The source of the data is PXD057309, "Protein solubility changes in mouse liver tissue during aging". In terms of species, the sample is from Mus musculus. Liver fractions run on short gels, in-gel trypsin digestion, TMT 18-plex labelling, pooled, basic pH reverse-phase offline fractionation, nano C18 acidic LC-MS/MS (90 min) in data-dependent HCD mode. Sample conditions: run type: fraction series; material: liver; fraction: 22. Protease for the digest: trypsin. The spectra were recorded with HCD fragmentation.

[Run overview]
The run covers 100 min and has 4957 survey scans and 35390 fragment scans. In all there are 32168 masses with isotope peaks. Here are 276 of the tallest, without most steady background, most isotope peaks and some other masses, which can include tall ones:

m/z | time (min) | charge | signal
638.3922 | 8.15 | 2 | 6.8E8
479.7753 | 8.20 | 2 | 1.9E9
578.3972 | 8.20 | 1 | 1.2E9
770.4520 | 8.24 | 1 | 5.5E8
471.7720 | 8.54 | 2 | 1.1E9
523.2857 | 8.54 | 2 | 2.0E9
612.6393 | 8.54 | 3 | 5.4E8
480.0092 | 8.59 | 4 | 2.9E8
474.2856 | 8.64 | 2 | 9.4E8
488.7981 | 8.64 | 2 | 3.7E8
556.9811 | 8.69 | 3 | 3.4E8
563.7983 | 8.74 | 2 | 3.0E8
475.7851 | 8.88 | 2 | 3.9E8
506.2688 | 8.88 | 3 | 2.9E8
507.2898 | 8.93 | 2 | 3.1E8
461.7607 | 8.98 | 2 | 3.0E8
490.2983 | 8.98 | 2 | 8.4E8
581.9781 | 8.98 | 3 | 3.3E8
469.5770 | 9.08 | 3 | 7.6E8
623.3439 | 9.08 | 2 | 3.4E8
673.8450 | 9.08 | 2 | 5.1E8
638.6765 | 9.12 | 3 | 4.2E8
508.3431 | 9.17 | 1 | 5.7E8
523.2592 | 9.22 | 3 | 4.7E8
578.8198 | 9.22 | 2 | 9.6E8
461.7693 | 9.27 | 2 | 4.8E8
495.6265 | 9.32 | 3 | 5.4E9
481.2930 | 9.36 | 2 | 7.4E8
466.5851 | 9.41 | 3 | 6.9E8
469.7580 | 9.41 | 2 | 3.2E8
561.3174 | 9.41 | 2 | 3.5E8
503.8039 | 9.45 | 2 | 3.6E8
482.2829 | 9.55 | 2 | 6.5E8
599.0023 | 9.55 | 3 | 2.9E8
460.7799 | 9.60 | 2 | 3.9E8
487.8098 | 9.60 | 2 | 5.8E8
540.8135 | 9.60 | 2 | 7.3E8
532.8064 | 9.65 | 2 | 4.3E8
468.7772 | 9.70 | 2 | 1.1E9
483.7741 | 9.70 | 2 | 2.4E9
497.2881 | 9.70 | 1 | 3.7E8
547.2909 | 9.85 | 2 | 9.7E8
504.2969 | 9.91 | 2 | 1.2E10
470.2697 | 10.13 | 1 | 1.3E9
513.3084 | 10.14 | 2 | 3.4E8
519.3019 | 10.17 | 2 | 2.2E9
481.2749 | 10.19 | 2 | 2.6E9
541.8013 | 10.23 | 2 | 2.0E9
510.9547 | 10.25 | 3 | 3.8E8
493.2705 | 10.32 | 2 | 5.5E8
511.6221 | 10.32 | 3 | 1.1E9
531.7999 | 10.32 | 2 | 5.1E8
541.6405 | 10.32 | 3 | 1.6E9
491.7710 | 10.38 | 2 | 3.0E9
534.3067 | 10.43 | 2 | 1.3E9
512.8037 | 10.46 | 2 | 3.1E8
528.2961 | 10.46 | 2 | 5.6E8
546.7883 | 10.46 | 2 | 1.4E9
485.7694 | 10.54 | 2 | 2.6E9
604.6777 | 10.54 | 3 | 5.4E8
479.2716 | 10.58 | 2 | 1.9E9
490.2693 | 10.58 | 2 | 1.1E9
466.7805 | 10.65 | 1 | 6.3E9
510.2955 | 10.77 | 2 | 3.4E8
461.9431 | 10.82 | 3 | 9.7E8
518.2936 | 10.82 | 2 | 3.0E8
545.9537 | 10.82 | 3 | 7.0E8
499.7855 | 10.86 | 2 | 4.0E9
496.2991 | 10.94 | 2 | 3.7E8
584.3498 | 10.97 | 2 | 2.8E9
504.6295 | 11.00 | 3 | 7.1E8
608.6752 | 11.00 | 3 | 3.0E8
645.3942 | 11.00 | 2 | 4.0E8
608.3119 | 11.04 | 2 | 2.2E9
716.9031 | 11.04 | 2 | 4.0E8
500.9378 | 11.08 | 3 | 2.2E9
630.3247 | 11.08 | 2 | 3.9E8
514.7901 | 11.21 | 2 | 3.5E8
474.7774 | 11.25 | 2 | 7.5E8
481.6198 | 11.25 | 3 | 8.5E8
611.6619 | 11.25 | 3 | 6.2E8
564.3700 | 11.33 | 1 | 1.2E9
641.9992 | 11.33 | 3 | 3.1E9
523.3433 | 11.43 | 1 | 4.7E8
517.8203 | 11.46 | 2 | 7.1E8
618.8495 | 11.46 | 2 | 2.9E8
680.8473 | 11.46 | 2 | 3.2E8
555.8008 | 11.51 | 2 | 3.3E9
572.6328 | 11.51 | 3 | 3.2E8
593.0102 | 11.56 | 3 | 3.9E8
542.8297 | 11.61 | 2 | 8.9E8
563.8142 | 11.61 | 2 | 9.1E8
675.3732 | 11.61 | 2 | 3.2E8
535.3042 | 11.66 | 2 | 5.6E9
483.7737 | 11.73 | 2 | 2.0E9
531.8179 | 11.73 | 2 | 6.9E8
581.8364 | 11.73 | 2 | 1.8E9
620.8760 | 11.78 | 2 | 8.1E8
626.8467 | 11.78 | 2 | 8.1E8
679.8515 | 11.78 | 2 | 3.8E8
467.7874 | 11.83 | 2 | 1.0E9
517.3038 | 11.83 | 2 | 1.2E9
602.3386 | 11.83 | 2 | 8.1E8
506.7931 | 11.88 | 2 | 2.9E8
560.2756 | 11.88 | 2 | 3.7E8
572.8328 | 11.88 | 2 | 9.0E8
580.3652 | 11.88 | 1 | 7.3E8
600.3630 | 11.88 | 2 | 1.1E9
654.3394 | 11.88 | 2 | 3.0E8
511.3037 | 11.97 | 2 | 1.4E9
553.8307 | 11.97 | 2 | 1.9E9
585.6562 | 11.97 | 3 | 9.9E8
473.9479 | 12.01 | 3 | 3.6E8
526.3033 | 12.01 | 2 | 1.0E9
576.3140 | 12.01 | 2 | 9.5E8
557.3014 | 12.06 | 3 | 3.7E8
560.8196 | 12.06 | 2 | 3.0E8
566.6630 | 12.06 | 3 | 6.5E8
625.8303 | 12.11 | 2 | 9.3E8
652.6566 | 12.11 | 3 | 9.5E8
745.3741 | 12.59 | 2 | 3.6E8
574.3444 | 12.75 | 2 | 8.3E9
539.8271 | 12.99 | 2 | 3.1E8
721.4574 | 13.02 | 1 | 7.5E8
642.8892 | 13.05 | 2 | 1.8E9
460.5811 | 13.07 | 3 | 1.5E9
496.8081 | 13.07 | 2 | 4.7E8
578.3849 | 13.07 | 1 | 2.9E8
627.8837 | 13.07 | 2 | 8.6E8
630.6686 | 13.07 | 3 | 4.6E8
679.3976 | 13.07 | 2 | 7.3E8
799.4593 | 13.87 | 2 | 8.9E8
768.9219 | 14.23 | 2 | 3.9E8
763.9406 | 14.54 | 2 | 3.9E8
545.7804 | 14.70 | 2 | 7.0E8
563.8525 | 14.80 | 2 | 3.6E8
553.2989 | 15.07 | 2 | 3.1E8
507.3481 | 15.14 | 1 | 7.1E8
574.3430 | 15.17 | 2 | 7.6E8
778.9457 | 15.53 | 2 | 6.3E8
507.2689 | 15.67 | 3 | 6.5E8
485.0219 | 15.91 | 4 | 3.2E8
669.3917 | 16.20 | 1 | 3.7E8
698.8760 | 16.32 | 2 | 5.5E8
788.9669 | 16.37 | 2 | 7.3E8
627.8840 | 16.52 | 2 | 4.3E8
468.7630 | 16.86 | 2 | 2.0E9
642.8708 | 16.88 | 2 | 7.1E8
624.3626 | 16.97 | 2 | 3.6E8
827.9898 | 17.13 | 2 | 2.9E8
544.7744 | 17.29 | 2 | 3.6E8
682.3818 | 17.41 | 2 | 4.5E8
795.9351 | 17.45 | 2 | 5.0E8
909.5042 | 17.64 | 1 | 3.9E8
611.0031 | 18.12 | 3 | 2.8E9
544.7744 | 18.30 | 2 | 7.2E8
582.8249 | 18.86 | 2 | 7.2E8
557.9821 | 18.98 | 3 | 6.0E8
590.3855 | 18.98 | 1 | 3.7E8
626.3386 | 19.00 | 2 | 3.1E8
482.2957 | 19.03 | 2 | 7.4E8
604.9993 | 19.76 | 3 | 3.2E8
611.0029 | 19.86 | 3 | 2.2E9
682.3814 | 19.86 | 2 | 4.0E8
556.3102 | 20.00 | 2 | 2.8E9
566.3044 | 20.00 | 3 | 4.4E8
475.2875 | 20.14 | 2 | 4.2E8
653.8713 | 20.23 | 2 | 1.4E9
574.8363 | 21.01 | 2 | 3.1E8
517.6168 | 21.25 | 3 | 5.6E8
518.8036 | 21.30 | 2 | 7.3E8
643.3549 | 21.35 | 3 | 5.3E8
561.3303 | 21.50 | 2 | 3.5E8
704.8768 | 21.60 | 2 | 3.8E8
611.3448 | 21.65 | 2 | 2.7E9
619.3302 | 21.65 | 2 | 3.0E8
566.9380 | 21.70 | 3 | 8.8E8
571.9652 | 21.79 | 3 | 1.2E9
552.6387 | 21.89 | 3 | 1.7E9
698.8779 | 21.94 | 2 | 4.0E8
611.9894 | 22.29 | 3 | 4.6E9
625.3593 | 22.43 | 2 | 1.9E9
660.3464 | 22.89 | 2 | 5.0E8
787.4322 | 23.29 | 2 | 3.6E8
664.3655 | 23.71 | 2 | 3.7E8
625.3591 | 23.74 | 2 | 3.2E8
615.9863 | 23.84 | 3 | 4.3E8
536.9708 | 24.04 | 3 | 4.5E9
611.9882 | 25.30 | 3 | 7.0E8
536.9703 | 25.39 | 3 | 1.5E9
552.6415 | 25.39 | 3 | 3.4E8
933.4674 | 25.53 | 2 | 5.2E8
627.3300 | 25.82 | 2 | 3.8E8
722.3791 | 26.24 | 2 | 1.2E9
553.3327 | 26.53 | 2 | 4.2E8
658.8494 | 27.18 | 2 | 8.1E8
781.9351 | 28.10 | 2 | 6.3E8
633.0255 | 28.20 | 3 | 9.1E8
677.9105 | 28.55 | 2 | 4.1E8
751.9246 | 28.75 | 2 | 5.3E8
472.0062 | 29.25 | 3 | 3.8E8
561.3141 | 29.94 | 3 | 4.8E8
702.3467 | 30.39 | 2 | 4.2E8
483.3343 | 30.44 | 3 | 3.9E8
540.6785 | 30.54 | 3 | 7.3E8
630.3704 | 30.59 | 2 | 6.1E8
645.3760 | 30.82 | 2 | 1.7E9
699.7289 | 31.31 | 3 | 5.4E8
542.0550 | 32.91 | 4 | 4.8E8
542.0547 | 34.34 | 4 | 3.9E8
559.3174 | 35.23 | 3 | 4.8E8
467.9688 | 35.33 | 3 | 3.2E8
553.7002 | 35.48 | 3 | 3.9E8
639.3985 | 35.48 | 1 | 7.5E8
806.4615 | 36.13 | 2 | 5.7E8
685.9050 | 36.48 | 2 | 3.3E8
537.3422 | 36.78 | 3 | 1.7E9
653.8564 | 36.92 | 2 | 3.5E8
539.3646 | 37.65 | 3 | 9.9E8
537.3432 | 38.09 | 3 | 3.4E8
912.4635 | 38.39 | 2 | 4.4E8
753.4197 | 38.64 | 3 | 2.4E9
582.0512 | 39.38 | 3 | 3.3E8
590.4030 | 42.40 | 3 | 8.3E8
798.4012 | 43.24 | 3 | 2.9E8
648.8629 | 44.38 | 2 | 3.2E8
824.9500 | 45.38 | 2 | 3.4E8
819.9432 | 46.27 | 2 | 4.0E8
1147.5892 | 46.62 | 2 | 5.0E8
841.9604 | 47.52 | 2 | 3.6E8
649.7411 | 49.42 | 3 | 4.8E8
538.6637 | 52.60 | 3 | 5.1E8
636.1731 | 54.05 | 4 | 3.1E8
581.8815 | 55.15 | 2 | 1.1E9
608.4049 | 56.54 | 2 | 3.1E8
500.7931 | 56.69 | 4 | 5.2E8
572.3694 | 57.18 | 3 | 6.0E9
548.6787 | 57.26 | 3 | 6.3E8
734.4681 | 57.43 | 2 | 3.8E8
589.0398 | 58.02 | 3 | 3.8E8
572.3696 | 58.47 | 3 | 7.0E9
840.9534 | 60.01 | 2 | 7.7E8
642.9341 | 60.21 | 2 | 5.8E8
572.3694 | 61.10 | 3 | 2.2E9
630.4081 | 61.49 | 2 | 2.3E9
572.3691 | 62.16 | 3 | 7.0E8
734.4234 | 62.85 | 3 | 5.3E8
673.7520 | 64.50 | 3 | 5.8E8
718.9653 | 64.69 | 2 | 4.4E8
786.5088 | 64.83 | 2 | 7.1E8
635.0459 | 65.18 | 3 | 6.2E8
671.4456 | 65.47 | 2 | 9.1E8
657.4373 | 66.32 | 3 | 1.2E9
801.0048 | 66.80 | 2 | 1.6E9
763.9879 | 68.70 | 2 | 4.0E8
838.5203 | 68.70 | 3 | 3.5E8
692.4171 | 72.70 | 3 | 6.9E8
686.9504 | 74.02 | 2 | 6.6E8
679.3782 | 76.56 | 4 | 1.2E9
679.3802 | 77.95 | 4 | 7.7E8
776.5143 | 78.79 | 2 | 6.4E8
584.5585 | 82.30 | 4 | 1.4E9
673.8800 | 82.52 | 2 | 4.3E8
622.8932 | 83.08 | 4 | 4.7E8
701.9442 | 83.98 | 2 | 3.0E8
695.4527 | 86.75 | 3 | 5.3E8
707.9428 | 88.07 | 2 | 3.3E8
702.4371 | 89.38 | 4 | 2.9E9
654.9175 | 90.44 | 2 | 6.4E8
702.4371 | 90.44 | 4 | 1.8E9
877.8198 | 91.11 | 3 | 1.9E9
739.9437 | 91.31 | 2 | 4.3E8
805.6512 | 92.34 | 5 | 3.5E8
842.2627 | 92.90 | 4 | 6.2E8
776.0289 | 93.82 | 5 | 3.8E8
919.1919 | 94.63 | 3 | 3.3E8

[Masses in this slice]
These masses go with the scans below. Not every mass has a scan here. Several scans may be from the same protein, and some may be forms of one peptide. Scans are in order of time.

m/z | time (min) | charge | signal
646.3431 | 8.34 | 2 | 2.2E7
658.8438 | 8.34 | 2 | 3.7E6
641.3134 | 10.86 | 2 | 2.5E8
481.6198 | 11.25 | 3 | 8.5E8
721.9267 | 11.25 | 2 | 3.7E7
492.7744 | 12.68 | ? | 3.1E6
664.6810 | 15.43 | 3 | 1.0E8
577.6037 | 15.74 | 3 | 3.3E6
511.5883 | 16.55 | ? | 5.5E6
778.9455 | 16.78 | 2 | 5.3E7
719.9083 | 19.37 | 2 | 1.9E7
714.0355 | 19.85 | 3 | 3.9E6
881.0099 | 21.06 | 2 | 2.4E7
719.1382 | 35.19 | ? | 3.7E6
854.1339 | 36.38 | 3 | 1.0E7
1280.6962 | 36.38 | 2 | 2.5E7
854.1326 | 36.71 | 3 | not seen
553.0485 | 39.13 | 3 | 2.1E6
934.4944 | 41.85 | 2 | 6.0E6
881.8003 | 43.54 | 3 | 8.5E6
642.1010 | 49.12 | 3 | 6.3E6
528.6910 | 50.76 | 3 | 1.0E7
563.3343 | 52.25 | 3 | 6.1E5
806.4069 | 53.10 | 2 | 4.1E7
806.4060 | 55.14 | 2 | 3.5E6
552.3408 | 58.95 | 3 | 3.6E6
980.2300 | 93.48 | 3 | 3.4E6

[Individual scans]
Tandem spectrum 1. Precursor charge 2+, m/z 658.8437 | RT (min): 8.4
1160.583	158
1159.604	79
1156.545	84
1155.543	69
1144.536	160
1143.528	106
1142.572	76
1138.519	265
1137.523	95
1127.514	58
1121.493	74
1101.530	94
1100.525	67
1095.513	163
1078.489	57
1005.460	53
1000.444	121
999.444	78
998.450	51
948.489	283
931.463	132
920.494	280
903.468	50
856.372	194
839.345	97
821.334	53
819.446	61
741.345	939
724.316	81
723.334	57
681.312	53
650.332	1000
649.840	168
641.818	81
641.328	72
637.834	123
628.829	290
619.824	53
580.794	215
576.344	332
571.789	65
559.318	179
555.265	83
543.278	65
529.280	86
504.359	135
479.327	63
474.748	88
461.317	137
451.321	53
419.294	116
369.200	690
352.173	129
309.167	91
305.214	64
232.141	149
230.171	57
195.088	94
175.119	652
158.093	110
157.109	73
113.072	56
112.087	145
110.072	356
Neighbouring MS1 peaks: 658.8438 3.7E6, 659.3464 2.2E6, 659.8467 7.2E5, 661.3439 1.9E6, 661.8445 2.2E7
Peaks accounted for: 110.072: imm. H; 112.087: imm. R-NH3; 157.109: y1-H2O+; 158.093: y1-NH3+; 175.119: y1+; 195.088: int. HG; 232.141: y2+; 305.214: intact tag; 352.173: y3-NH3+; 369.200: y3+; 461.317: b1+; 474.748: b5++; 543.278: b6++; 555.265: y5+; 559.318: b2-NH3+; 571.789: b7++; 576.344: b2+; 649.840: prec-H2O++; 650.332: prec-NH3++; 723.334: y6-H2O+; 724.316: y6-NH3+; 741.345: y6+; 819.446: b4+; 839.345: y7-NH3+; 856.372: y7+; 920.494: a5+; 931.463: b5-NH3+; 948.489: b5+; 1142.572: b7+
Assignment: [+304.2071]-RDWGEHGR [99%]

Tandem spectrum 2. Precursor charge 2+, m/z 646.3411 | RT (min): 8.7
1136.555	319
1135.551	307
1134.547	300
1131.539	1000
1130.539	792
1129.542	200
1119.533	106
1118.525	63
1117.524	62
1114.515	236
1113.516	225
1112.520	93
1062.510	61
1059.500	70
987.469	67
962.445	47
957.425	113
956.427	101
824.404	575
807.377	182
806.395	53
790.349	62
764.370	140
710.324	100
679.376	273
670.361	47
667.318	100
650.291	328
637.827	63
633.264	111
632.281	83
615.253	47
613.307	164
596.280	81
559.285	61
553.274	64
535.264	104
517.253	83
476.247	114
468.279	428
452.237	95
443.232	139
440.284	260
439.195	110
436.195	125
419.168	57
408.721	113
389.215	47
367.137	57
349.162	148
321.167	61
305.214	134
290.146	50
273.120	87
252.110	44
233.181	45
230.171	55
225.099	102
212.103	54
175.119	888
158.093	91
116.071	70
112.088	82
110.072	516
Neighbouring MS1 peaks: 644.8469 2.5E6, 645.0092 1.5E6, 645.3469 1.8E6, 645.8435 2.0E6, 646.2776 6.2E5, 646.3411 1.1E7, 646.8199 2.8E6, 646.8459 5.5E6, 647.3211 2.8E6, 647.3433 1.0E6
Peaks accounted for: 110.072: imm. H; 112.088: imm. R-NH3; 158.093: y1-NH3+; 175.119: y1+; 212.103: int. PN; 225.099: int. HS; 252.110: int. NH; 273.120: y2-NH3+; 290.146: y2+; 305.214: intact tag; 349.162: int. PNH; 389.215: y3+; 408.721: b4++; 436.195: int. PNHS; 439.195: int. HSVD; 440.284: a1+; 443.232: b5-H2O++; 452.237: b5++; 468.279: b1+; 476.247: y4+; 535.264: int. PNHSV; 559.285: b7++; 596.280: y5-NH3+; 613.307: y5+; 637.827: prec-NH3++; 650.291: int. PNHSVD; 679.376: b3+; 710.324: y6-NH3+; 806.395: y7-H2O+; 807.377: y7-NH3+; 824.404: y7+
Assignment: [+304.2071]-YPNHSVDR [99%]

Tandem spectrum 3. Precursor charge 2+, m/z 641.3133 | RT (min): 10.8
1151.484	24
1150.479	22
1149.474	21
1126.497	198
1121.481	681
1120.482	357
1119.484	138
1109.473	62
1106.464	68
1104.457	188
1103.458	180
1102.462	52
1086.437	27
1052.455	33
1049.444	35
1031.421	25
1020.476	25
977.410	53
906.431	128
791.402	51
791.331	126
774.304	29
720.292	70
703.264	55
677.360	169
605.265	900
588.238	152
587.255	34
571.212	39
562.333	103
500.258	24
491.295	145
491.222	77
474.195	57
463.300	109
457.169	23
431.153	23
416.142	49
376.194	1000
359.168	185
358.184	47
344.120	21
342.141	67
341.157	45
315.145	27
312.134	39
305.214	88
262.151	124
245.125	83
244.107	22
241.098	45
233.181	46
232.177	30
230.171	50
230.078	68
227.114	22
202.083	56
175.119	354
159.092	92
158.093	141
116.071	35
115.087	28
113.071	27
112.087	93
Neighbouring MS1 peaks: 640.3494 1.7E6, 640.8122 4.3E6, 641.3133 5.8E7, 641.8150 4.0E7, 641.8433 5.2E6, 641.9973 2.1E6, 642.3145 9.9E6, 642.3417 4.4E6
Peaks accounted for: 112.087: imm. R-NH3; 158.093: y1-NH3+; 159.092: imm. W; 175.119: y1+; 202.083: int. NS; 230.078: int. DN; 245.125: y2-NH3+; 262.151: y2+; 305.214: intact tag; 344.120: int. NDN; 358.184: y3-H2O+; 359.168: y3-NH3+; 376.194: y3+; 416.142: int. ADND; 431.153: int. NDNS; 463.300: a1+; 474.195: y4-NH3+; 491.222: y4+; 491.295: b1+; 562.333: b2+; 587.255: y5-H2O+; 588.238: y5-NH3+; 605.265: y5+; 677.360: b3+; 703.264: y6-NH3+; 720.292: y6+; 774.304: y7-NH3+; 791.331: y7+; 791.402: b4+; 906.431: b5+; 1020.476: b6+
Assignment: [+304.2071]-WADNDNSR [99%]

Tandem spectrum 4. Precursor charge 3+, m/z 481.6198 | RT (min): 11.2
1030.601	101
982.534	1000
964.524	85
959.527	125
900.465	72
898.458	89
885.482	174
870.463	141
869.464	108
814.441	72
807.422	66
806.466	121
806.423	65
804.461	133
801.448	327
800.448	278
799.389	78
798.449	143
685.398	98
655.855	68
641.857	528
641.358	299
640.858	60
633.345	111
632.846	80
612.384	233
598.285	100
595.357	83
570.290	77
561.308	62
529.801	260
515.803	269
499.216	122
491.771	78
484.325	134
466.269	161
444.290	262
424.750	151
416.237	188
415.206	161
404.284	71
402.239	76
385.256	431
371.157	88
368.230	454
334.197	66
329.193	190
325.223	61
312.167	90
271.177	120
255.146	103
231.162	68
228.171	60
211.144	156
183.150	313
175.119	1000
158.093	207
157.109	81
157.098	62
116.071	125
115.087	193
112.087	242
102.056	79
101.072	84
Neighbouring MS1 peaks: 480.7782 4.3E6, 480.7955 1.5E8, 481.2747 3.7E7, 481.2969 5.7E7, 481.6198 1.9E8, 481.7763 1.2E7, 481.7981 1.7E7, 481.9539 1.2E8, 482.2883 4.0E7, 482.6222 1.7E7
Peaks accounted for: 101.072: imm. Q; 102.056: imm. E; 112.087: imm. R-NH3; 157.109: y1-H2O+; 158.093: y1-NH3+; 175.119: y1+; 183.150: int. PI-CO; 211.144: int. PI; 231.162: b1++; 271.177: y2-NH3+; 368.230: y3-NH3+; 371.157: int. PSGE; 385.256: y3+; 416.237: b5++; 484.325: y4+; 491.771: y9++; 499.216: int. PSGEQ; 529.801: b7++; 595.357: y5-NH3+; 598.285: int. PSGEQV; 612.384: y5+; 685.398: b4-NH3+; 798.449: y7+; 814.441: b5-NH3+; 885.482: y8+; 959.527: b6+; 964.524: y9-H2O+; 982.534: y9+
Assignment: [+304.2071]-RPSGEQVPIR [99%]

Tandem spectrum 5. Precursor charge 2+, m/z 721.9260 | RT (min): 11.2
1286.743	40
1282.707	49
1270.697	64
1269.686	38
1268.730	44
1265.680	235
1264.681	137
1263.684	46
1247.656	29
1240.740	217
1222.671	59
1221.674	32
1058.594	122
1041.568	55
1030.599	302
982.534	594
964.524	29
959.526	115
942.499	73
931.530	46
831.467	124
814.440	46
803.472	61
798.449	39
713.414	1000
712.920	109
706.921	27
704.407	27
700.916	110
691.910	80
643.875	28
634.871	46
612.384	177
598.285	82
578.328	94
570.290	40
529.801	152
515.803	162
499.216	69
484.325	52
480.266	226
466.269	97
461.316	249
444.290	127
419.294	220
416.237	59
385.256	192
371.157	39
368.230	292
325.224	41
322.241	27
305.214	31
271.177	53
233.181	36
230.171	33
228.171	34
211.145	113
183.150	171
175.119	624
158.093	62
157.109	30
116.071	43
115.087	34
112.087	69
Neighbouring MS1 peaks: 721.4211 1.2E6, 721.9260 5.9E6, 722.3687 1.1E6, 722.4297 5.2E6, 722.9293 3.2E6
Same neutral mass as scan 4, at another charge and at about the same time. Recurring here: that scan's b6+, b7++, y1+, y3+, y4+, y5+, y7+ and y9+.
Peaks accounted for: 112.087: imm. R-NH3; 157.109: y1-H2O+; 158.093: y1-NH3+; 175.119: y1+; 183.150: int. PI-CO; 211.145: int. PI; 271.177: y2-NH3+; 305.214: intact tag; 368.230: y3-NH3+; 371.157: int. PSGE; 385.256: y3+; 416.237: b5++; 461.316: b1+; 480.266: b6++; 484.325: y4+; 499.216: int. PSGEQ; 529.801: b7++; 578.328: b8++; 598.285: int. PSGEQV; 612.384: y5+; 634.871: b9++; 712.920: prec-H2O++; 713.414: prec-NH3++; 798.449: y7+; 803.472: a5+; 814.440: b5-NH3+; 831.467: b5+; 931.530: a6+; 942.499: b6-NH3+; 959.526: b6+; 964.524: y9-H2O+; 982.534: y9+; 1030.599: a7+; 1041.568: b7-NH3+; 1058.594: b7+; 1240.740: a9+; 1268.730: b9+
Assignment: [+304.2071]-RPSGEQVPIR [99%]

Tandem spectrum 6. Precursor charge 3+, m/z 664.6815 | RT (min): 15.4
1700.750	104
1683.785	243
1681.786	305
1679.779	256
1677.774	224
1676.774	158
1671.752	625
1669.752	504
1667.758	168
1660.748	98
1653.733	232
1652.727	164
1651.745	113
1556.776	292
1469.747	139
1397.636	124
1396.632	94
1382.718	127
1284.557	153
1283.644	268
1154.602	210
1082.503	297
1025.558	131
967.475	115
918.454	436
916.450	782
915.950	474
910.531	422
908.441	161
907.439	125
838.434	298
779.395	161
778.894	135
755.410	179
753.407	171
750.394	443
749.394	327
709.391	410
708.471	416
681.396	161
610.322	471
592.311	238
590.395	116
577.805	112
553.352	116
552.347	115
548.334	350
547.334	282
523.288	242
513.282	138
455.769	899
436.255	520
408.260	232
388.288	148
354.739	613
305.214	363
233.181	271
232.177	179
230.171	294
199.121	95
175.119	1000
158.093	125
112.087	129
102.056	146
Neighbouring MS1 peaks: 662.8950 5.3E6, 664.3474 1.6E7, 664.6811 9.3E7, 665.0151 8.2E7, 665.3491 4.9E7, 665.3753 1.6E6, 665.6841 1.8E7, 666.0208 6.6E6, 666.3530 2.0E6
Peaks accounted for: 102.056: imm. E; 112.087: imm. R-NH3; 158.093: y1-NH3+; 175.119: y1+; 305.214: intact tag; 354.739: y3++; 408.260: a1+; 436.255: b1+; 455.769: y5++; 513.282: y6++; 523.288: b2+; 577.805: y7++; 590.395: y2-NH3+; 592.311: b3-H2O+; 610.322: b3+; 681.396: a4+; 708.471: y3+; 709.391: b4+; 778.894: y11++; 779.395: y11++ iso1; 838.434: b5+; 910.531: y5+; 967.475: b6+; 1025.558: y6+; 1082.503: b7+; 1154.602: y7+; 1283.644: y8+; 1284.557: b9+; 1382.718: y9+; 1469.747: y10+; 1556.776: y11+
Assignment: [+304.2071]-MSSVEEDSDTK[+304.2071]R [99%]

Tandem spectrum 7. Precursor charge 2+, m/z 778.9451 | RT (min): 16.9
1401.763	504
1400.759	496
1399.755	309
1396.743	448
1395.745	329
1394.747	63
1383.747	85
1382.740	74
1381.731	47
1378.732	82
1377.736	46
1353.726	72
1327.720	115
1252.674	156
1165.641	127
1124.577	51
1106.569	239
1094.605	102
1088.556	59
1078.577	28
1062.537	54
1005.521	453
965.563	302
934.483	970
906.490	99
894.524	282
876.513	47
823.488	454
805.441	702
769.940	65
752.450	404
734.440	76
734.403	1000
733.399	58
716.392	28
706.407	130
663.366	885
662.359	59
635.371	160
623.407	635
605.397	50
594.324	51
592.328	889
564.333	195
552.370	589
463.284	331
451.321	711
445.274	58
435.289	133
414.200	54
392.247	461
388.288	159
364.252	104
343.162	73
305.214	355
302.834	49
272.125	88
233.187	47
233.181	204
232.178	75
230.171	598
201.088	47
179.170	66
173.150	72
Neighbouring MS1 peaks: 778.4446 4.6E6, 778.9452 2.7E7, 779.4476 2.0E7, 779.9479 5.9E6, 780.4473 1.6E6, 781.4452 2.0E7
Peaks accounted for: 201.088: int. AE; 272.125: int. AEA; 305.214: intact tag; 343.162: int. AEAA; 364.252: a1+; 392.247: b1+; 435.289: a2+; 445.274: b2-H2O+; 451.321: y1+; 463.284: b2+; 552.370: y2+; 564.333: a3+; 592.328: b3+; 605.397: y3-H2O+; 623.407: y3+; 635.371: a4+; 663.366: b4+; 706.407: a5+; 716.392: b5-H2O+; 734.403: b5+; 734.440: y4-H2O+; 752.450: y4+; 769.940: prec-H2O++; 805.441: b6+; 823.488: y5+; 876.513: y6-H2O+; 894.524: y6+; 906.490: a7+; 934.483: b7+; 965.563: y7+; 1005.521: b8+; 1078.577: a9+; 1088.556: b9-H2O+; 1094.605: y8+; 1106.569: b9+; 1165.641: y9+
Assignment: [+304.2071]-SAEAAAEATK[+304.2071] [99%]

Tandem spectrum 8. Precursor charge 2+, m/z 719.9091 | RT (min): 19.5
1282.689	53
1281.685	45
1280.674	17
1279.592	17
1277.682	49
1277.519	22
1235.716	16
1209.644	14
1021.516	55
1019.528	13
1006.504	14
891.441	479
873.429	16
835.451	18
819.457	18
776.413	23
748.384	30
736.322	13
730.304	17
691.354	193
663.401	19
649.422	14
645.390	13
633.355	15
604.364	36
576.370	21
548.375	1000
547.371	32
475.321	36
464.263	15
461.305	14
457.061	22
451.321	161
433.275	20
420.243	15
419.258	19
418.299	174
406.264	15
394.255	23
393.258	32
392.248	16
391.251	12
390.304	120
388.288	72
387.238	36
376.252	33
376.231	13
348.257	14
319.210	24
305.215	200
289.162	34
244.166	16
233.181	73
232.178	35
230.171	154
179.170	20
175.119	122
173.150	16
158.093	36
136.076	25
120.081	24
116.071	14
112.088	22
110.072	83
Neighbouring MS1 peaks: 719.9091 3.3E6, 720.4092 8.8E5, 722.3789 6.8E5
Peaks accounted for: 305.215: intact tag; 390.304: a1+; 418.299: b1+; 451.321: y1+; 475.321: b2+; 548.375: y2+; 576.370: a3+; 604.364: b3+; 645.390: y3-H2O+; 663.401: y3+; 776.413: b5+; 835.451: y5+; 873.429: b6-H2O+; 891.441: b6+; 1021.516: y7+
Assignment: [+304.2071]-IGEDGDPK[+304.2071] [99%]

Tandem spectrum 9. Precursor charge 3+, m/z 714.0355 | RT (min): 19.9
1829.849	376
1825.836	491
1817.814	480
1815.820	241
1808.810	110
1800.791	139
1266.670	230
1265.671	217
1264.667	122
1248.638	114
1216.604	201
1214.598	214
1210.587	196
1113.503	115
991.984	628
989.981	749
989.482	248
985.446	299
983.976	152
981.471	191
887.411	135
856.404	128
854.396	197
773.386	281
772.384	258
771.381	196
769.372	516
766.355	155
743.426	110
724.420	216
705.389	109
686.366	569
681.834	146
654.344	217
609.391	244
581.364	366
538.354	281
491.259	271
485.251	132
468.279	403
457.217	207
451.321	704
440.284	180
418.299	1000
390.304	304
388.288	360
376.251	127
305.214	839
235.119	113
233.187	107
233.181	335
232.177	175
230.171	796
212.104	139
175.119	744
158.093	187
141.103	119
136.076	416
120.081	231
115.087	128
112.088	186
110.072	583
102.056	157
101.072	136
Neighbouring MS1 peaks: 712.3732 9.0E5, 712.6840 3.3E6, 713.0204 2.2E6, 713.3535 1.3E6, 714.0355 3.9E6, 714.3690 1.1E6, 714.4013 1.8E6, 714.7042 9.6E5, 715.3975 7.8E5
Peaks accounted for: 101.072: imm. Q; 102.056: imm. E; 112.088: imm. R-NH3; 120.081: imm. F; 136.076: imm. Y; 305.214: intact tag; 440.284: a1+; 451.321: y1+; 468.279: b1+; 538.354: y2+; 609.391: y3+; 654.344: b3+; 686.366: y9++; 724.420: y4+; 766.355: b10++; 769.372: b4+; 856.404: b5+; 985.446: b6+; 1113.503: b7+; 1266.670: y8-H2O+
Assignment: [+304.2071]-YGEDSEQFRDASK[+304.2071] [99%]

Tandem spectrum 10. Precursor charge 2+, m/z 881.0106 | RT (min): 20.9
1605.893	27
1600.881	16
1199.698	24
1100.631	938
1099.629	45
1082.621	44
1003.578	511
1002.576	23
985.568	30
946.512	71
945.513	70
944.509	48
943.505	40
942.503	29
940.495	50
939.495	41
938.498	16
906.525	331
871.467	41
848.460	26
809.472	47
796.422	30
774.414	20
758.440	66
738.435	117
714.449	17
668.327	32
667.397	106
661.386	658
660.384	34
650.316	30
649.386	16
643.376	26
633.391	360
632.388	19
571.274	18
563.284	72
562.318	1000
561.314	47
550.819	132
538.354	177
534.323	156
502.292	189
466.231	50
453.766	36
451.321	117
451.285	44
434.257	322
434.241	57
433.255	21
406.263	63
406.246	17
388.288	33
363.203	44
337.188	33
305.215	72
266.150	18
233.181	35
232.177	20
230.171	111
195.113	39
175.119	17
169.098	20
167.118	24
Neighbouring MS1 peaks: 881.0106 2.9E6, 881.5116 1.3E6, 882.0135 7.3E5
Peaks accounted for: 167.118: int. PP-CO; 169.098: int. PA; 195.113: int. PP; 266.150: int. PPA; 305.215: intact tag; 337.188: int. PPAA; 363.203: int. PPPA; 406.263: a1+; 434.241: int. PPPAA; 434.257: b1+; 451.321: y1+; 453.766: y6++; 466.231: int. PPAAE; 502.292: y7++; 534.323: a2+; 538.354: y2+; 550.819: y8++; 562.318: b2+; 563.284: int. PPPAAE; 633.391: a3+; 643.376: b3-H2O+; 649.386: y3-H2O+; 661.386: b3+; 667.397: y3+; 738.435: y4+; 758.440: b4+; 809.472: y5+; 906.525: y6+; 985.568: y7-H2O+; 1003.578: y7+; 1082.621: y8-H2O+; 1100.631: y8+; 1199.698: y9+
Assignment: [+304.2071]-EQVPPPAAESK[+304.2071] [99%]

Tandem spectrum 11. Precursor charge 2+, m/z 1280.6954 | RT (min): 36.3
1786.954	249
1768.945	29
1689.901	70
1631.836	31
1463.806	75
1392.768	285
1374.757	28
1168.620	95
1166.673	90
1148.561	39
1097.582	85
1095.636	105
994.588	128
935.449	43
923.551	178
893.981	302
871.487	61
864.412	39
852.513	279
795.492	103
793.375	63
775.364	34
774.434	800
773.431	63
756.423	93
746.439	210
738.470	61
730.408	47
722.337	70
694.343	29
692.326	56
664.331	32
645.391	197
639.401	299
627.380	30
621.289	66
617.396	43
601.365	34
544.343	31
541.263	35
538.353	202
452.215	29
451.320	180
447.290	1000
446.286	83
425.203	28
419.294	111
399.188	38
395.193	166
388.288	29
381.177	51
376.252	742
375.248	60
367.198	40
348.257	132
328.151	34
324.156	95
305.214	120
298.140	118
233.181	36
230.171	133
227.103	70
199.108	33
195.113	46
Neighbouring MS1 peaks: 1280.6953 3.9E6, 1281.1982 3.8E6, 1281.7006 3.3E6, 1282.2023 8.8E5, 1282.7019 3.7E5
Peaks accounted for: 195.113: int. PP; 199.108: int. PT; 227.103: int. EP; 298.140: int. PEA; 305.214: intact tag; 324.156: int. EPP; 328.151: int. PTE; 348.257: a1+; 376.252: b1+; 395.193: int. PPEA; 399.188: int. APTE; 419.294: a2+; 425.203: int. PTEP; 447.290: b2+; 451.320: y1+; 538.353: y2+; 541.263: int. PEATAA; 544.343: b3+; 617.396: a4+; 621.289: int. PPEAPE; 627.380: b4-H2O+; 639.401: y3+; 645.391: b4+; 738.470: y4+; 746.439: a5+; 756.423: b5-H2O+; 774.434: b5+; 795.492: y5+; 852.513: y6+; 871.487: b6+; 893.981: y16++; 923.551: y7+; 994.588: y8+; 1095.636: y9+; 1097.582: b8+; 1166.673: y10+; 1168.620: b9+; 1374.757: y12-H2O+; 1392.768: y12+; 1463.806: y13+; 1689.901: y15+; 1768.945: y16-H2O+; 1786.954: y16+
Assignment: [+304.2071]-AAPTEPPEAPEATAAGGVTSK[+304.2071] [99%]

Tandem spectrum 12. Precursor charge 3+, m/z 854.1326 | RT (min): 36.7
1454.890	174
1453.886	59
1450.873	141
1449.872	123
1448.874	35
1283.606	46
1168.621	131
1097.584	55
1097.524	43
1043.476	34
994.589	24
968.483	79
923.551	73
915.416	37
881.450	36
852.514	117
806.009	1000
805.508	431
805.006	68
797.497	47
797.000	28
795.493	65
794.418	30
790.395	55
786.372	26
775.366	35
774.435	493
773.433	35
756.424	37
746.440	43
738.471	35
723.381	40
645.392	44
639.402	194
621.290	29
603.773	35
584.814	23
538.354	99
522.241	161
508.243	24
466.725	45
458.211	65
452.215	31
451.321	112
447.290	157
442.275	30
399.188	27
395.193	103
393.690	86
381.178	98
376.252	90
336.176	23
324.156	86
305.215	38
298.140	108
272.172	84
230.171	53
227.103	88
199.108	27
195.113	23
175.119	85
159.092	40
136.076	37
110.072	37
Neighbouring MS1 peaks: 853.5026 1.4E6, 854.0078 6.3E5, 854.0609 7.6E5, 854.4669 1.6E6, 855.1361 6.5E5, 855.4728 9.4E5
The same neutral mass as scan 11, at another charge and at about the same time. Shared peaks include that scan's y1+, y2+, y3+, y4+, y5+, y6+, y7+ and y8+.
Peaks accounted for: 298.140: int. PEA; 305.215: intact tag; 324.156: int. EPP; 376.252: b1+; 395.193: int. PPEA; 399.188: int. APTE; 447.290: b2+; 451.321: y1+; 538.354: y2+; 621.290: int. PPEAPE; 639.402: y3+; 645.392: b4+; 738.471: y4+; 746.440: a5+; 756.424: b5-H2O+; 774.435: b5+; 795.493: y5+; 852.514: y6+; 923.551: y7+; 994.589: y8+; 1097.584: b8+; 1168.621: b9+
Assignment: [+304.2071]-AAPTEPPEAPEATAAGGVTSK[+304.2071] [99%]

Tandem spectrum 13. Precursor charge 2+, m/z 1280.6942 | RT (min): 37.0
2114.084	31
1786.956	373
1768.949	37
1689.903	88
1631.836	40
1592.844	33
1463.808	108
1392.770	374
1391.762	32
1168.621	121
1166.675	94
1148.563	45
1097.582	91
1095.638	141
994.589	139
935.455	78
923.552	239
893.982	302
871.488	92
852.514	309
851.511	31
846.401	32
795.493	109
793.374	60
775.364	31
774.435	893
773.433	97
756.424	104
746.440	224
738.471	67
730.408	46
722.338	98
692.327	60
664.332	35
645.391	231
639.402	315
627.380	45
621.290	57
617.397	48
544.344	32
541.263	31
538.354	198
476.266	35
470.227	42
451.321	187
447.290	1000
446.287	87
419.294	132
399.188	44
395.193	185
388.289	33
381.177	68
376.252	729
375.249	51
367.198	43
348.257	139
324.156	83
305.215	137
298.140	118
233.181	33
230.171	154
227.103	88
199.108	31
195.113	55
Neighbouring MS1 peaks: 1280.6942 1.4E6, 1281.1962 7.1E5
The same neutral mass as scan 12, at another charge and at about the same time. Recurring here: scan 12's y1+, y2+, y3+, y4+, y5+, y6+, y7+ and y8+.
Peaks accounted for: 195.113: int. PP; 199.108: int. PT; 227.103: int. EP; 298.140: int. PEA; 305.215: intact tag; 324.156: int. EPP; 348.257: a1+; 376.252: b1+; 395.193: int. PPEA; 399.188: int. APTE; 419.294: a2+; 447.290: b2+; 451.321: y1+; 470.227: int. PEATA; 538.354: y2+; 541.263: int. PEATAA; 544.344: b3+; 617.397: a4+; 621.290: int. PPEAPE; 627.380: b4-H2O+; 639.402: y3+; 645.391: b4+; 738.471: y4+; 746.440: a5+; 756.424: b5-H2O+; 774.435: b5+; 795.493: y5+; 852.514: y6+; 871.488: b6+; 893.982: y16++; 923.552: y7+; 994.589: y8+; 1095.638: y9+; 1097.582: b8+; 1166.675: y10+; 1168.621: b9+; 1392.770: y12+; 1463.808: y13+; 1592.844: y14+; 1689.903: y15+; 1768.949: y16-H2O+; 1786.956: y16+; 2114.084: y19+
Assignment: [+304.2071]-AAPTEPPEAPEATAAGGVTSK[+304.2071] [99%]

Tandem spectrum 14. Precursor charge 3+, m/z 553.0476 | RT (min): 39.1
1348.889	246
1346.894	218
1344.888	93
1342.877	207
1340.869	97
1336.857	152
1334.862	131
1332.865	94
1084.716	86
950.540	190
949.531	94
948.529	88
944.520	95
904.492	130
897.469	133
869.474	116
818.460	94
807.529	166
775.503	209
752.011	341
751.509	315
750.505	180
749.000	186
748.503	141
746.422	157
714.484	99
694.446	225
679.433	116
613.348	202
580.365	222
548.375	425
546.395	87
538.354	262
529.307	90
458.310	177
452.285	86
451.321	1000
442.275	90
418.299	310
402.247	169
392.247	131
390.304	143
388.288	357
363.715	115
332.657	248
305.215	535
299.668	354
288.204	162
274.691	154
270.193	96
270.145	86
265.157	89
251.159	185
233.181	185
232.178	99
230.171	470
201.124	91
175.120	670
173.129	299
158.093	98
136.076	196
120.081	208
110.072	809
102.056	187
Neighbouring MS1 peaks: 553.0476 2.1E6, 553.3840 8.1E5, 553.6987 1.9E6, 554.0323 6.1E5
Peaks accounted for: 305.215: intact tag; 390.304: a1+; 418.299: b1+; 451.321: y1+; 538.354: y2+; 694.446: y4+; 807.529: y5+
Assignment: [+304.2071]-IK[+304.2071]LGVSK[+304.2071] [95%]; or [+304.2071]-LGK[+304.2071]IVSK[+304.2071] [5%]

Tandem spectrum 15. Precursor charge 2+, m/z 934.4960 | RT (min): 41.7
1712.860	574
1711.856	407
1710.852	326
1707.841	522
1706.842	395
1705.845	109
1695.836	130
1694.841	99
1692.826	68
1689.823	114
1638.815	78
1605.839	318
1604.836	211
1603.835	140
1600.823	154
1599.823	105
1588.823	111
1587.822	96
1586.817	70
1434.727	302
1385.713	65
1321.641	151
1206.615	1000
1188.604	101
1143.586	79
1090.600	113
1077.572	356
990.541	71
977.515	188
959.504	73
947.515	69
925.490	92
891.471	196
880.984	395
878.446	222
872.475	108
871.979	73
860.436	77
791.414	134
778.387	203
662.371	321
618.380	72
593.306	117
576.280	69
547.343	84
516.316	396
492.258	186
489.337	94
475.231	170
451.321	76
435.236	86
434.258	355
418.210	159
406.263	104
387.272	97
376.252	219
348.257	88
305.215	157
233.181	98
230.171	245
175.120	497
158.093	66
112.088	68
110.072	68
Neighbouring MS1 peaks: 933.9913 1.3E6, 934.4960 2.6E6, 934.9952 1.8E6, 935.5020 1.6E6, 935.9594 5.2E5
Peaks accounted for: 112.088: imm. R-NH3; 158.093: y1-NH3+; 175.120: y1+; 305.215: intact tag; 406.263: a1+; 418.210: y3-NH3+; 434.258: b1+; 435.236: y3+; 475.231: y4-NH3+; 492.258: y4+; 547.343: b2+; 576.280: y5-NH3+; 593.306: y5+; 662.371: b3+; 778.387: y7+; 791.414: b4+; 860.436: b5-H2O+; 878.446: b5+; 891.471: y8+; 925.490: prec-H2O++; 959.504: b6-H2O+; 977.515: b6+; 990.541: y9+; 1077.572: y10+; 1090.600: b7+; 1188.604: y11-H2O+; 1206.615: y11+; 1321.641: y12+; 1434.727: y13+
Assignment: [+304.2071]-ELDESVLGQTGPYR [99%]

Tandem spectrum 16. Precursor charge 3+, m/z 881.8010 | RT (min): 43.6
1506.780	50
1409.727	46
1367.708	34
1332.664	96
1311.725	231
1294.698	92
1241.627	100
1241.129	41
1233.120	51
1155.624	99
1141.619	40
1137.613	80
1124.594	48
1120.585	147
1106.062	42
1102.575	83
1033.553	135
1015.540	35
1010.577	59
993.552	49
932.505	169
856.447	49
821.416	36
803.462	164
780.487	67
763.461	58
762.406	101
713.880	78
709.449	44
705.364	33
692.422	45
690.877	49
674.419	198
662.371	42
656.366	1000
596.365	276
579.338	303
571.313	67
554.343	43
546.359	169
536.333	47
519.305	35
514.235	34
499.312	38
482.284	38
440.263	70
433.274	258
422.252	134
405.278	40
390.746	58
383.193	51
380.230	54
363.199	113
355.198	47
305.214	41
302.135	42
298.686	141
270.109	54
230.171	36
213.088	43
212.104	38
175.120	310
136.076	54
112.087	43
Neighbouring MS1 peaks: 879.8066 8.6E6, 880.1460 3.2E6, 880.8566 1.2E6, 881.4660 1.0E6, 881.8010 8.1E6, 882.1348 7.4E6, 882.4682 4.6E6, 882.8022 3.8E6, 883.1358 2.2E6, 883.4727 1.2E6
Peaks accounted for: 112.087: imm. R-NH3; 175.120: y1+; 213.088: int. PD; 270.109: int. PDG; 298.686: y5++; 302.135: int. TEA; 305.214: intact tag; 383.193: int. PDGI; 390.746: y7++; 405.278: a1+; 422.252: int. PPAR; 433.274: b1+; 482.284: y4-NH3+; 499.312: y4+; 514.235: int. PDGIM; 546.359: b2+; 571.313: y10++; 579.338: y5-NH3+; 596.365: y5+; 656.366: y12++; 674.419: b3+; 692.422: y6-NH3+; 705.364: y13-NH3++; 709.449: y6+; 713.880: y13++; 762.406: y14++; 763.461: y7-NH3+; 780.487: y7+; 803.462: b4+; 856.447: y16++; 932.505: b5+; 993.552: y9-NH3+; 1010.577: y9+; 1015.540: b6-H2O+; 1033.553: b6+; 1102.575: b7-H2O+; 1106.062: y20++; 1120.585: b7+; 1124.594: y10-NH3+; 1141.619: y10+; 1294.698: y12-NH3+; 1311.725: y12+; 1332.664: b9+; 1409.727: y13-NH3+; 1506.780: y14-NH3+
Assignment: [+304.2071]-QLQEETSPDGIMTEALPPARR [99%]

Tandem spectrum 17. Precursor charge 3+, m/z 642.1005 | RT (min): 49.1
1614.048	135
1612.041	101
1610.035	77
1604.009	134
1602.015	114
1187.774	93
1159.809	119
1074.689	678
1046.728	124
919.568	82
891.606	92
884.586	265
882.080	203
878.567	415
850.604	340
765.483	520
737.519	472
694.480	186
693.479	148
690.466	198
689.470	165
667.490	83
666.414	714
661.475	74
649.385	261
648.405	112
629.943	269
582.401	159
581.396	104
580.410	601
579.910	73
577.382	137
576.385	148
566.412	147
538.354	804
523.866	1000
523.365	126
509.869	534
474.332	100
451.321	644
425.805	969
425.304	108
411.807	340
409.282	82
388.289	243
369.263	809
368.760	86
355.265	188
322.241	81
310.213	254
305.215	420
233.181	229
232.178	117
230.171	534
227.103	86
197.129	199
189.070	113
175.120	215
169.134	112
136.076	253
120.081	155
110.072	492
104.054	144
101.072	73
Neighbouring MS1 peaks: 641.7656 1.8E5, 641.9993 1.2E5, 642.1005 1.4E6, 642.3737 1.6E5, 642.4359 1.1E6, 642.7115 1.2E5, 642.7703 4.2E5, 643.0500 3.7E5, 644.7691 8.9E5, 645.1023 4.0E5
Peaks accounted for: 101.072: imm. Q; 169.134: int. PV-CO; 197.129: int. PV; 305.215: intact tag; 310.213: int. IPV; 369.263: b1++; 409.282: int. PVLV; 425.805: b2++; 451.321: y1+; 474.332: b3++; 523.866: b4++; 538.354: y2+; 580.410: b5++; 629.943: b6++; 648.405: y3-H2O+; 649.385: y3-NH3+; 666.414: y3+; 737.519: b1+; 765.483: y4+; 850.604: b2+; 878.567: y5+; 1046.728: b4+; 1074.689: y7+; 1159.809: b5+; 1187.774: y8+
Assignment: [+304.2071]-K[+304.2071]IPVLVQSK[+304.2071] [99%]

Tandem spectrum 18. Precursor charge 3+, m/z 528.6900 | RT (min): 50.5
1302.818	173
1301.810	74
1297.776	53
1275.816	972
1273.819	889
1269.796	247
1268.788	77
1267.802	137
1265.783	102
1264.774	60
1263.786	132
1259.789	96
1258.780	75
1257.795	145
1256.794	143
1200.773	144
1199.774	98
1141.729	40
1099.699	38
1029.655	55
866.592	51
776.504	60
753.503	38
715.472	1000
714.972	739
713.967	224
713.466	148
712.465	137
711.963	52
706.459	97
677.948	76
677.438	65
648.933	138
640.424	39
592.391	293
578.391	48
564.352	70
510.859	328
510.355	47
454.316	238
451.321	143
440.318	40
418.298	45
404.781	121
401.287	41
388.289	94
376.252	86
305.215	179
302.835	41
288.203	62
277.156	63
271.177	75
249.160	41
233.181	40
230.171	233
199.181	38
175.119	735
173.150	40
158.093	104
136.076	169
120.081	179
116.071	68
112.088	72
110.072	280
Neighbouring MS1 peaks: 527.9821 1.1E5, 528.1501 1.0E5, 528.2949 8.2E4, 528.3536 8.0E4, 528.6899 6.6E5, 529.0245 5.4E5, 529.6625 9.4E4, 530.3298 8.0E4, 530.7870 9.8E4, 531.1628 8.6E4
Peaks accounted for: 112.088: imm. R-NH3; 136.076: imm. Y; 158.093: y1-NH3+; 175.119: y1+; 271.177: y2-NH3+; 288.203: y2+; 305.215: intact tag; 376.252: b1+; 401.287: y3+; 404.781: b2++; 454.316: b3++; 510.859: b4++; 564.352: y4+; 592.391: b5++; 640.424: b6-NH3++; 648.933: b6++; 677.438: y5+; 776.504: y6+
Assignment: [+304.2071]-AK[+304.2071]VIYLIR [99%]

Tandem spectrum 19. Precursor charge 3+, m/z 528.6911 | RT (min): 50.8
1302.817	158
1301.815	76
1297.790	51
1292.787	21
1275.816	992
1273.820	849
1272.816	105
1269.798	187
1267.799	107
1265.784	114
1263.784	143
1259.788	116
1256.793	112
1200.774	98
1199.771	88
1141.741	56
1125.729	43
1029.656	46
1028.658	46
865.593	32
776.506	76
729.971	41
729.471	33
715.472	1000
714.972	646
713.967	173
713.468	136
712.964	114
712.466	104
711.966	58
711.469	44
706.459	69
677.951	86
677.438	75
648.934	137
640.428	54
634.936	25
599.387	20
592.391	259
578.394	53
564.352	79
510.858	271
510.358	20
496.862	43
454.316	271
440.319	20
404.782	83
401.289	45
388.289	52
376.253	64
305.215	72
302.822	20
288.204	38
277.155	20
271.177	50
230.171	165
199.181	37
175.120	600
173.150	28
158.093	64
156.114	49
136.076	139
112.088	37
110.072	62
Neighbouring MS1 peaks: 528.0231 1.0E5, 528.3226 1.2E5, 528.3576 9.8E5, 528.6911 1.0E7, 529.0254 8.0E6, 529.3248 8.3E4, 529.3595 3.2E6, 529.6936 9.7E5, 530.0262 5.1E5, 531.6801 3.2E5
The same precursor as scan 18 and at about the same time. Recurring here: scan 18's b5++, b6++, y1+, y2+, y3+, y4+, y5+ and y6+.
Peaks accounted for: 112.088: imm. R-NH3; 136.076: imm. Y; 158.093: y1-NH3+; 175.120: y1+; 271.177: y2-NH3+; 288.204: y2+; 305.215: intact tag; 376.253: b1+; 401.289: y3+; 404.782: b2++; 454.316: b3++; 510.858: b4++; 564.352: y4+; 592.391: b5++; 648.934: b6++; 677.438: y5+; 776.506: y6+
Assignment: [+304.2071]-AK[+304.2071]VIYLIR [99%]

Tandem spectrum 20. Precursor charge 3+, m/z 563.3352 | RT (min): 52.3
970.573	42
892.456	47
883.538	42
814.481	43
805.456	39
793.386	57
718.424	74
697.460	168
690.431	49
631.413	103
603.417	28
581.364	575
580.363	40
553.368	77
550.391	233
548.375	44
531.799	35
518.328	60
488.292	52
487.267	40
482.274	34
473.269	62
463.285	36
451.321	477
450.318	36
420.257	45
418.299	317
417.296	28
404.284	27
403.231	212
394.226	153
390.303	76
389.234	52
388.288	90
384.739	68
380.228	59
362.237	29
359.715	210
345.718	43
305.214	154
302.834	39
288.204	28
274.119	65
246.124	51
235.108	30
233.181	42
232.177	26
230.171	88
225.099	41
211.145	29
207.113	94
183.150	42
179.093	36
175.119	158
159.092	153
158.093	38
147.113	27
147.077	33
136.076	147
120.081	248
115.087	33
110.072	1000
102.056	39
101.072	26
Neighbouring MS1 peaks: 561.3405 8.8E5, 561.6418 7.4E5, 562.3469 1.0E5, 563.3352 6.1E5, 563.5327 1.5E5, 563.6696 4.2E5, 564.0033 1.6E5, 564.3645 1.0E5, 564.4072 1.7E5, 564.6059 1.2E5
Peaks accounted for: 110.072: imm. H; 120.081: imm. F; 136.076: imm. Y; 159.092: imm. W; 225.099: int. HS; 246.124: int. SW-CO; 274.119: int. SW; 305.214: intact tag; 359.715: b3++; 390.303: a1+; 394.226: b4-H2O++; 403.231: b4++; 418.299: b1+; 451.321: y1+; 487.267: b5-H2O++; 550.391: y2+; 553.368: a2+; 581.364: b2+; 690.431: a3+; 697.460: y3+; 718.424: b3+; 805.456: b4+; 883.538: y4+; 970.573: y5+
Assignment: [+304.2071]-LYHSWFVK[+304.2071] [99%]

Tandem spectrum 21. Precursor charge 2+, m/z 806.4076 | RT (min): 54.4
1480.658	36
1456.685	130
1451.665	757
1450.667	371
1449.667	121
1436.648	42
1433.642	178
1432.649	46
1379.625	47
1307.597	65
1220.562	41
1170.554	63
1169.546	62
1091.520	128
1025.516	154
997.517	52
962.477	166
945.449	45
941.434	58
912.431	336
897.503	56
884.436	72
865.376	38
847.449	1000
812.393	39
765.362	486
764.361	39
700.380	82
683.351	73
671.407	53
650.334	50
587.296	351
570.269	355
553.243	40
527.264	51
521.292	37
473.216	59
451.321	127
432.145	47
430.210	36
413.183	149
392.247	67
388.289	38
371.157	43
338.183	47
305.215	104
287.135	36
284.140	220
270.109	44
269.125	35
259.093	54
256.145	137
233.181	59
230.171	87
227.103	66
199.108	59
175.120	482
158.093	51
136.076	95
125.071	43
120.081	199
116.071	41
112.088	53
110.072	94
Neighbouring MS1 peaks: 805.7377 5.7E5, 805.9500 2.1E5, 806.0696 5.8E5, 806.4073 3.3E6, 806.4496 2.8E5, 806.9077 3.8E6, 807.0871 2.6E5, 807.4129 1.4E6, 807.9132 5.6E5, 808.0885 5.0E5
Peaks accounted for: 112.088: imm. R-NH3; 120.081: imm. F; 158.093: y1-NH3+; 175.120: y1+; 256.145: int. PW-CO; 259.093: int. EE; 284.140: int. PW; 287.135: y2-NH3+; 305.215: intact tag; 392.247: b1+; 413.183: int. PWE; 473.216: y3-NH3+; 521.292: b2+; 570.269: y4-NH3+; 587.296: y4+; 650.334: b3+; 683.351: y5-NH3+; 700.380: y5+; 765.362: b4+; 847.449: y6+; 884.436: a5+; 912.431: b5+; 945.449: y7-NH3+; 962.477: y7+; 997.517: a6+; 1025.516: b6+; 1091.520: y8+; 1220.562: y9+
Assignment: [+304.2071]-SEEDFLPWER [99%]

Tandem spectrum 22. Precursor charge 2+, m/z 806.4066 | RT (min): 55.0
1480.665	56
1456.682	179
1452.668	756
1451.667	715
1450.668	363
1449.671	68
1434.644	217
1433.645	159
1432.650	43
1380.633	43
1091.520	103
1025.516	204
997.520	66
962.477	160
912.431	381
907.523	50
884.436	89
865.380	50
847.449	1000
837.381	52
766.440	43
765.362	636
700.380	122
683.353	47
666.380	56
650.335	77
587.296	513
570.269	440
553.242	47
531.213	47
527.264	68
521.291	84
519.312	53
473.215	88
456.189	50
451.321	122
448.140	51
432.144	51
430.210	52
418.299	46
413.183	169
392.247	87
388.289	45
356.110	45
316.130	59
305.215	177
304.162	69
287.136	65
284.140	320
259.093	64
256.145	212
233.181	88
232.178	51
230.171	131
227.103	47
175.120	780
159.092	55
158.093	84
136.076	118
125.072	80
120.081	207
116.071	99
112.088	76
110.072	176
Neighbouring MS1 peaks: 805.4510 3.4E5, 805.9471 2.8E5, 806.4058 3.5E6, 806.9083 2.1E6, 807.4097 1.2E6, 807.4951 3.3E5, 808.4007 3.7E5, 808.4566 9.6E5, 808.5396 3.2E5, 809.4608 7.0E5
The same precursor as scan 21. The peaks in common include scan 21's b5+, b6+, y1+, y4+, y5+, y6+, y7+ and y8+.
Peaks accounted for: 112.088: imm. R-NH3; 120.081: imm. F; 158.093: y1-NH3+; 159.092: imm. W; 175.120: y1+; 256.145: int. PW-CO; 259.093: int. EE; 284.140: int. PW; 287.136: y2-NH3+; 304.162: y2+; 305.215: intact tag; 316.130: int. WE; 392.247: b1+; 413.183: int. PWE; 473.215: y3-NH3+; 521.291: b2+; 570.269: y4-NH3+; 587.296: y4+; 650.335: b3+; 683.353: y5-NH3+; 700.380: y5+; 765.362: b4+; 847.449: y6+; 884.436: a5+; 912.431: b5+; 962.477: y7+; 997.520: a6+; 1025.516: b6+; 1091.520: y8+
Assignment: [+304.2071]-SEEDFLPWER [99%]

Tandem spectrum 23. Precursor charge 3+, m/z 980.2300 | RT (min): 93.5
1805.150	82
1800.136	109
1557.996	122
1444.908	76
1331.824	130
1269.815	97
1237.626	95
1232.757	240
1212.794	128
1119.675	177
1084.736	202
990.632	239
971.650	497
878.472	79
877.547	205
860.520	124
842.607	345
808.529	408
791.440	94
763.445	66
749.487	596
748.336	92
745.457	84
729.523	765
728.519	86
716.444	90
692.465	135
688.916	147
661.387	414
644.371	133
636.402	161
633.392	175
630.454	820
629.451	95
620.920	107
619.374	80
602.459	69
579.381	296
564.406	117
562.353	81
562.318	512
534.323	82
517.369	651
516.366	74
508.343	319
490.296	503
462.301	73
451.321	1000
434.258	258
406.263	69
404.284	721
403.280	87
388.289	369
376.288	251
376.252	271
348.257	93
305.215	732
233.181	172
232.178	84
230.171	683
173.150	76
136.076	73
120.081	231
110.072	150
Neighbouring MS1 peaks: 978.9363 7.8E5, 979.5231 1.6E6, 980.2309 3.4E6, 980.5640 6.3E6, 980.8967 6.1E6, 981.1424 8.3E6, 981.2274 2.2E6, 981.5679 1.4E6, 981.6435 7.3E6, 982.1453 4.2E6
Peaks accounted for: 120.081: imm. F; 136.076: imm. Y; 305.215: intact tag; 406.263: a1+; 434.258: b1+; 451.321: y1+; 508.343: y2+; 534.323: a2+; 562.318: b2+; 619.374: y3-NH3+; 633.392: a3+; 636.402: y3+; 661.387: b3+; 688.916: b6++; 716.444: int. PWK[+304.2071]; 745.457: b7++; 749.487: y4+
Assignment: [+304.2071]-EQVPWK[+304.2071]IYFENFLQGK[+304.2071] [99%]
Further peaks fit a co-eluting peptide: [+304.2071]-VLLVLELQGLQK[+304.2071] (2+, m/z 981.14): 517.369: b2+; 579.381: y2+; 630.454: b3+; 692.465: y3+; 729.523: b4+; 842.607: b5+; 877.547: y5+; 971.650: b6+; 990.632: y6+; 1084.736: b7+; 1119.675: y7+; 1212.794: b8+; 1232.757: y8+; 1269.815: b9+; 1331.824: y9+; 1444.908: y10+; 1557.996: y11+

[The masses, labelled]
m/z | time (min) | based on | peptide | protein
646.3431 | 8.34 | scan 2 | [+304.2071]-YPNHSVDR | Safb
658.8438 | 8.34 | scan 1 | [+304.2071]-RDWGEHGR | Safb
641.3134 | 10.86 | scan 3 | [+304.2071]-WADNDNSR | Enpep
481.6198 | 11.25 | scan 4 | [+304.2071]-RPSGEQVPIR | Enpep
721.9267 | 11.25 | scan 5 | [+304.2071]-RPSGEQVPIR | Enpep
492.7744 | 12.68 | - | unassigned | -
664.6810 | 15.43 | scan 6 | [+304.2071]-MSSVEEDSDTK[+304.2071]R | Safb
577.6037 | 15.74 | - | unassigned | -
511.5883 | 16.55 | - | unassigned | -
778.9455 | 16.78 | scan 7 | [+304.2071]-SAEAAAEATK[+304.2071] | Tkfc
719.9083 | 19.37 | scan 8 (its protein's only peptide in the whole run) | [+304.2071]-IGEDGDPK[+304.2071] | Rwdd4 (rests on one peptide)
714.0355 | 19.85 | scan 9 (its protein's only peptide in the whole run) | [+304.2071]-YGEDSEQFRDASK[+304.2071] | Atp6ap2 (rests on one peptide)
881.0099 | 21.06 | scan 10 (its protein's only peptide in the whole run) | [+304.2071]-EQVPPPAAESK[+304.2071] | Tmem214 (rests on one peptide)
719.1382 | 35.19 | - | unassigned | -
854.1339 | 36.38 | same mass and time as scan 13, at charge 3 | [+304.2071]-AAPTEPPEAPEATAAGGVTSK[+304.2071] | Tkfc
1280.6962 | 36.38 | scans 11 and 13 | [+304.2071]-AAPTEPPEAPEATAAGGVTSK[+304.2071] | Tkfc
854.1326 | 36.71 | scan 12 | [+304.2071]-AAPTEPPEAPEATAAGGVTSK[+304.2071] | Tkfc
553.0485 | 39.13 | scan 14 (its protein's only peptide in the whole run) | [+304.2071]-IK[+304.2071]LGVSK[+304.2071] | Setd3 (rests on one peptide)
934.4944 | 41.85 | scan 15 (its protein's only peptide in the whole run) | [+304.2071]-ELDESVLGQTGPYR | Timm44 (rests on one peptide)
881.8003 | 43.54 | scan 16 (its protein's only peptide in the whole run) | [+304.2071]-QLQEETSPDGIMTEALPPARR | Ndufb9 (rests on one peptide)
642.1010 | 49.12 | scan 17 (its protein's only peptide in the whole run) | [+304.2071]-K[+304.2071]IPVLVQSK[+304.2071] | Gtpbp1 (rests on one peptide)
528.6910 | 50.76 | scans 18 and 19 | [+304.2071]-AK[+304.2071]VIYLIR | Sult2a8 (or a close relative)
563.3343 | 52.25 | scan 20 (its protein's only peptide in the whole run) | [+304.2071]-LYHSWFVK[+304.2071] | Tmem245 (rests on one peptide)
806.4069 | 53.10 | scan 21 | [+304.2071]-SEEDFLPWER | Enpep
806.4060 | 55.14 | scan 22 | [+304.2071]-SEEDFLPWER | Enpep
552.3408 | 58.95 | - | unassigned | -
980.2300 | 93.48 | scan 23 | [+304.2071]-EQVPWK[+304.2071]IYFENFLQGK[+304.2071] | Sult2a8

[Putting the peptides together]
- Scans 1, 2 and 6: 3 peptides of Scaffold attachment factor B1 (Safb, D3YXK2). These scans cover residues 404-415, 779-786 and 840-847 of its 937 residues.
- Scans 3, 4, 5, 21 and 22: 3 peptides of Glutamyl aminopeptidase (Enpep, P16406). These scans cover residues 141-150, 577-584 and 676-685 of its 945 residues.
- Scans 7, 11, 12 and 13: 2 peptides of Triokinase/FMN cyclase (Tkfc, Q8VC30). These scans cover residues 352-372 and 526-535 of its 578 residues.
- Scans 18, 19 and 23: 2 peptides of Sulfotransferase 2A8 (Sult2a8, Q8BGL3). These scans cover residues 114-121 and 142-157 of its 282 residues. 1 of the peptides could also come from a close relative.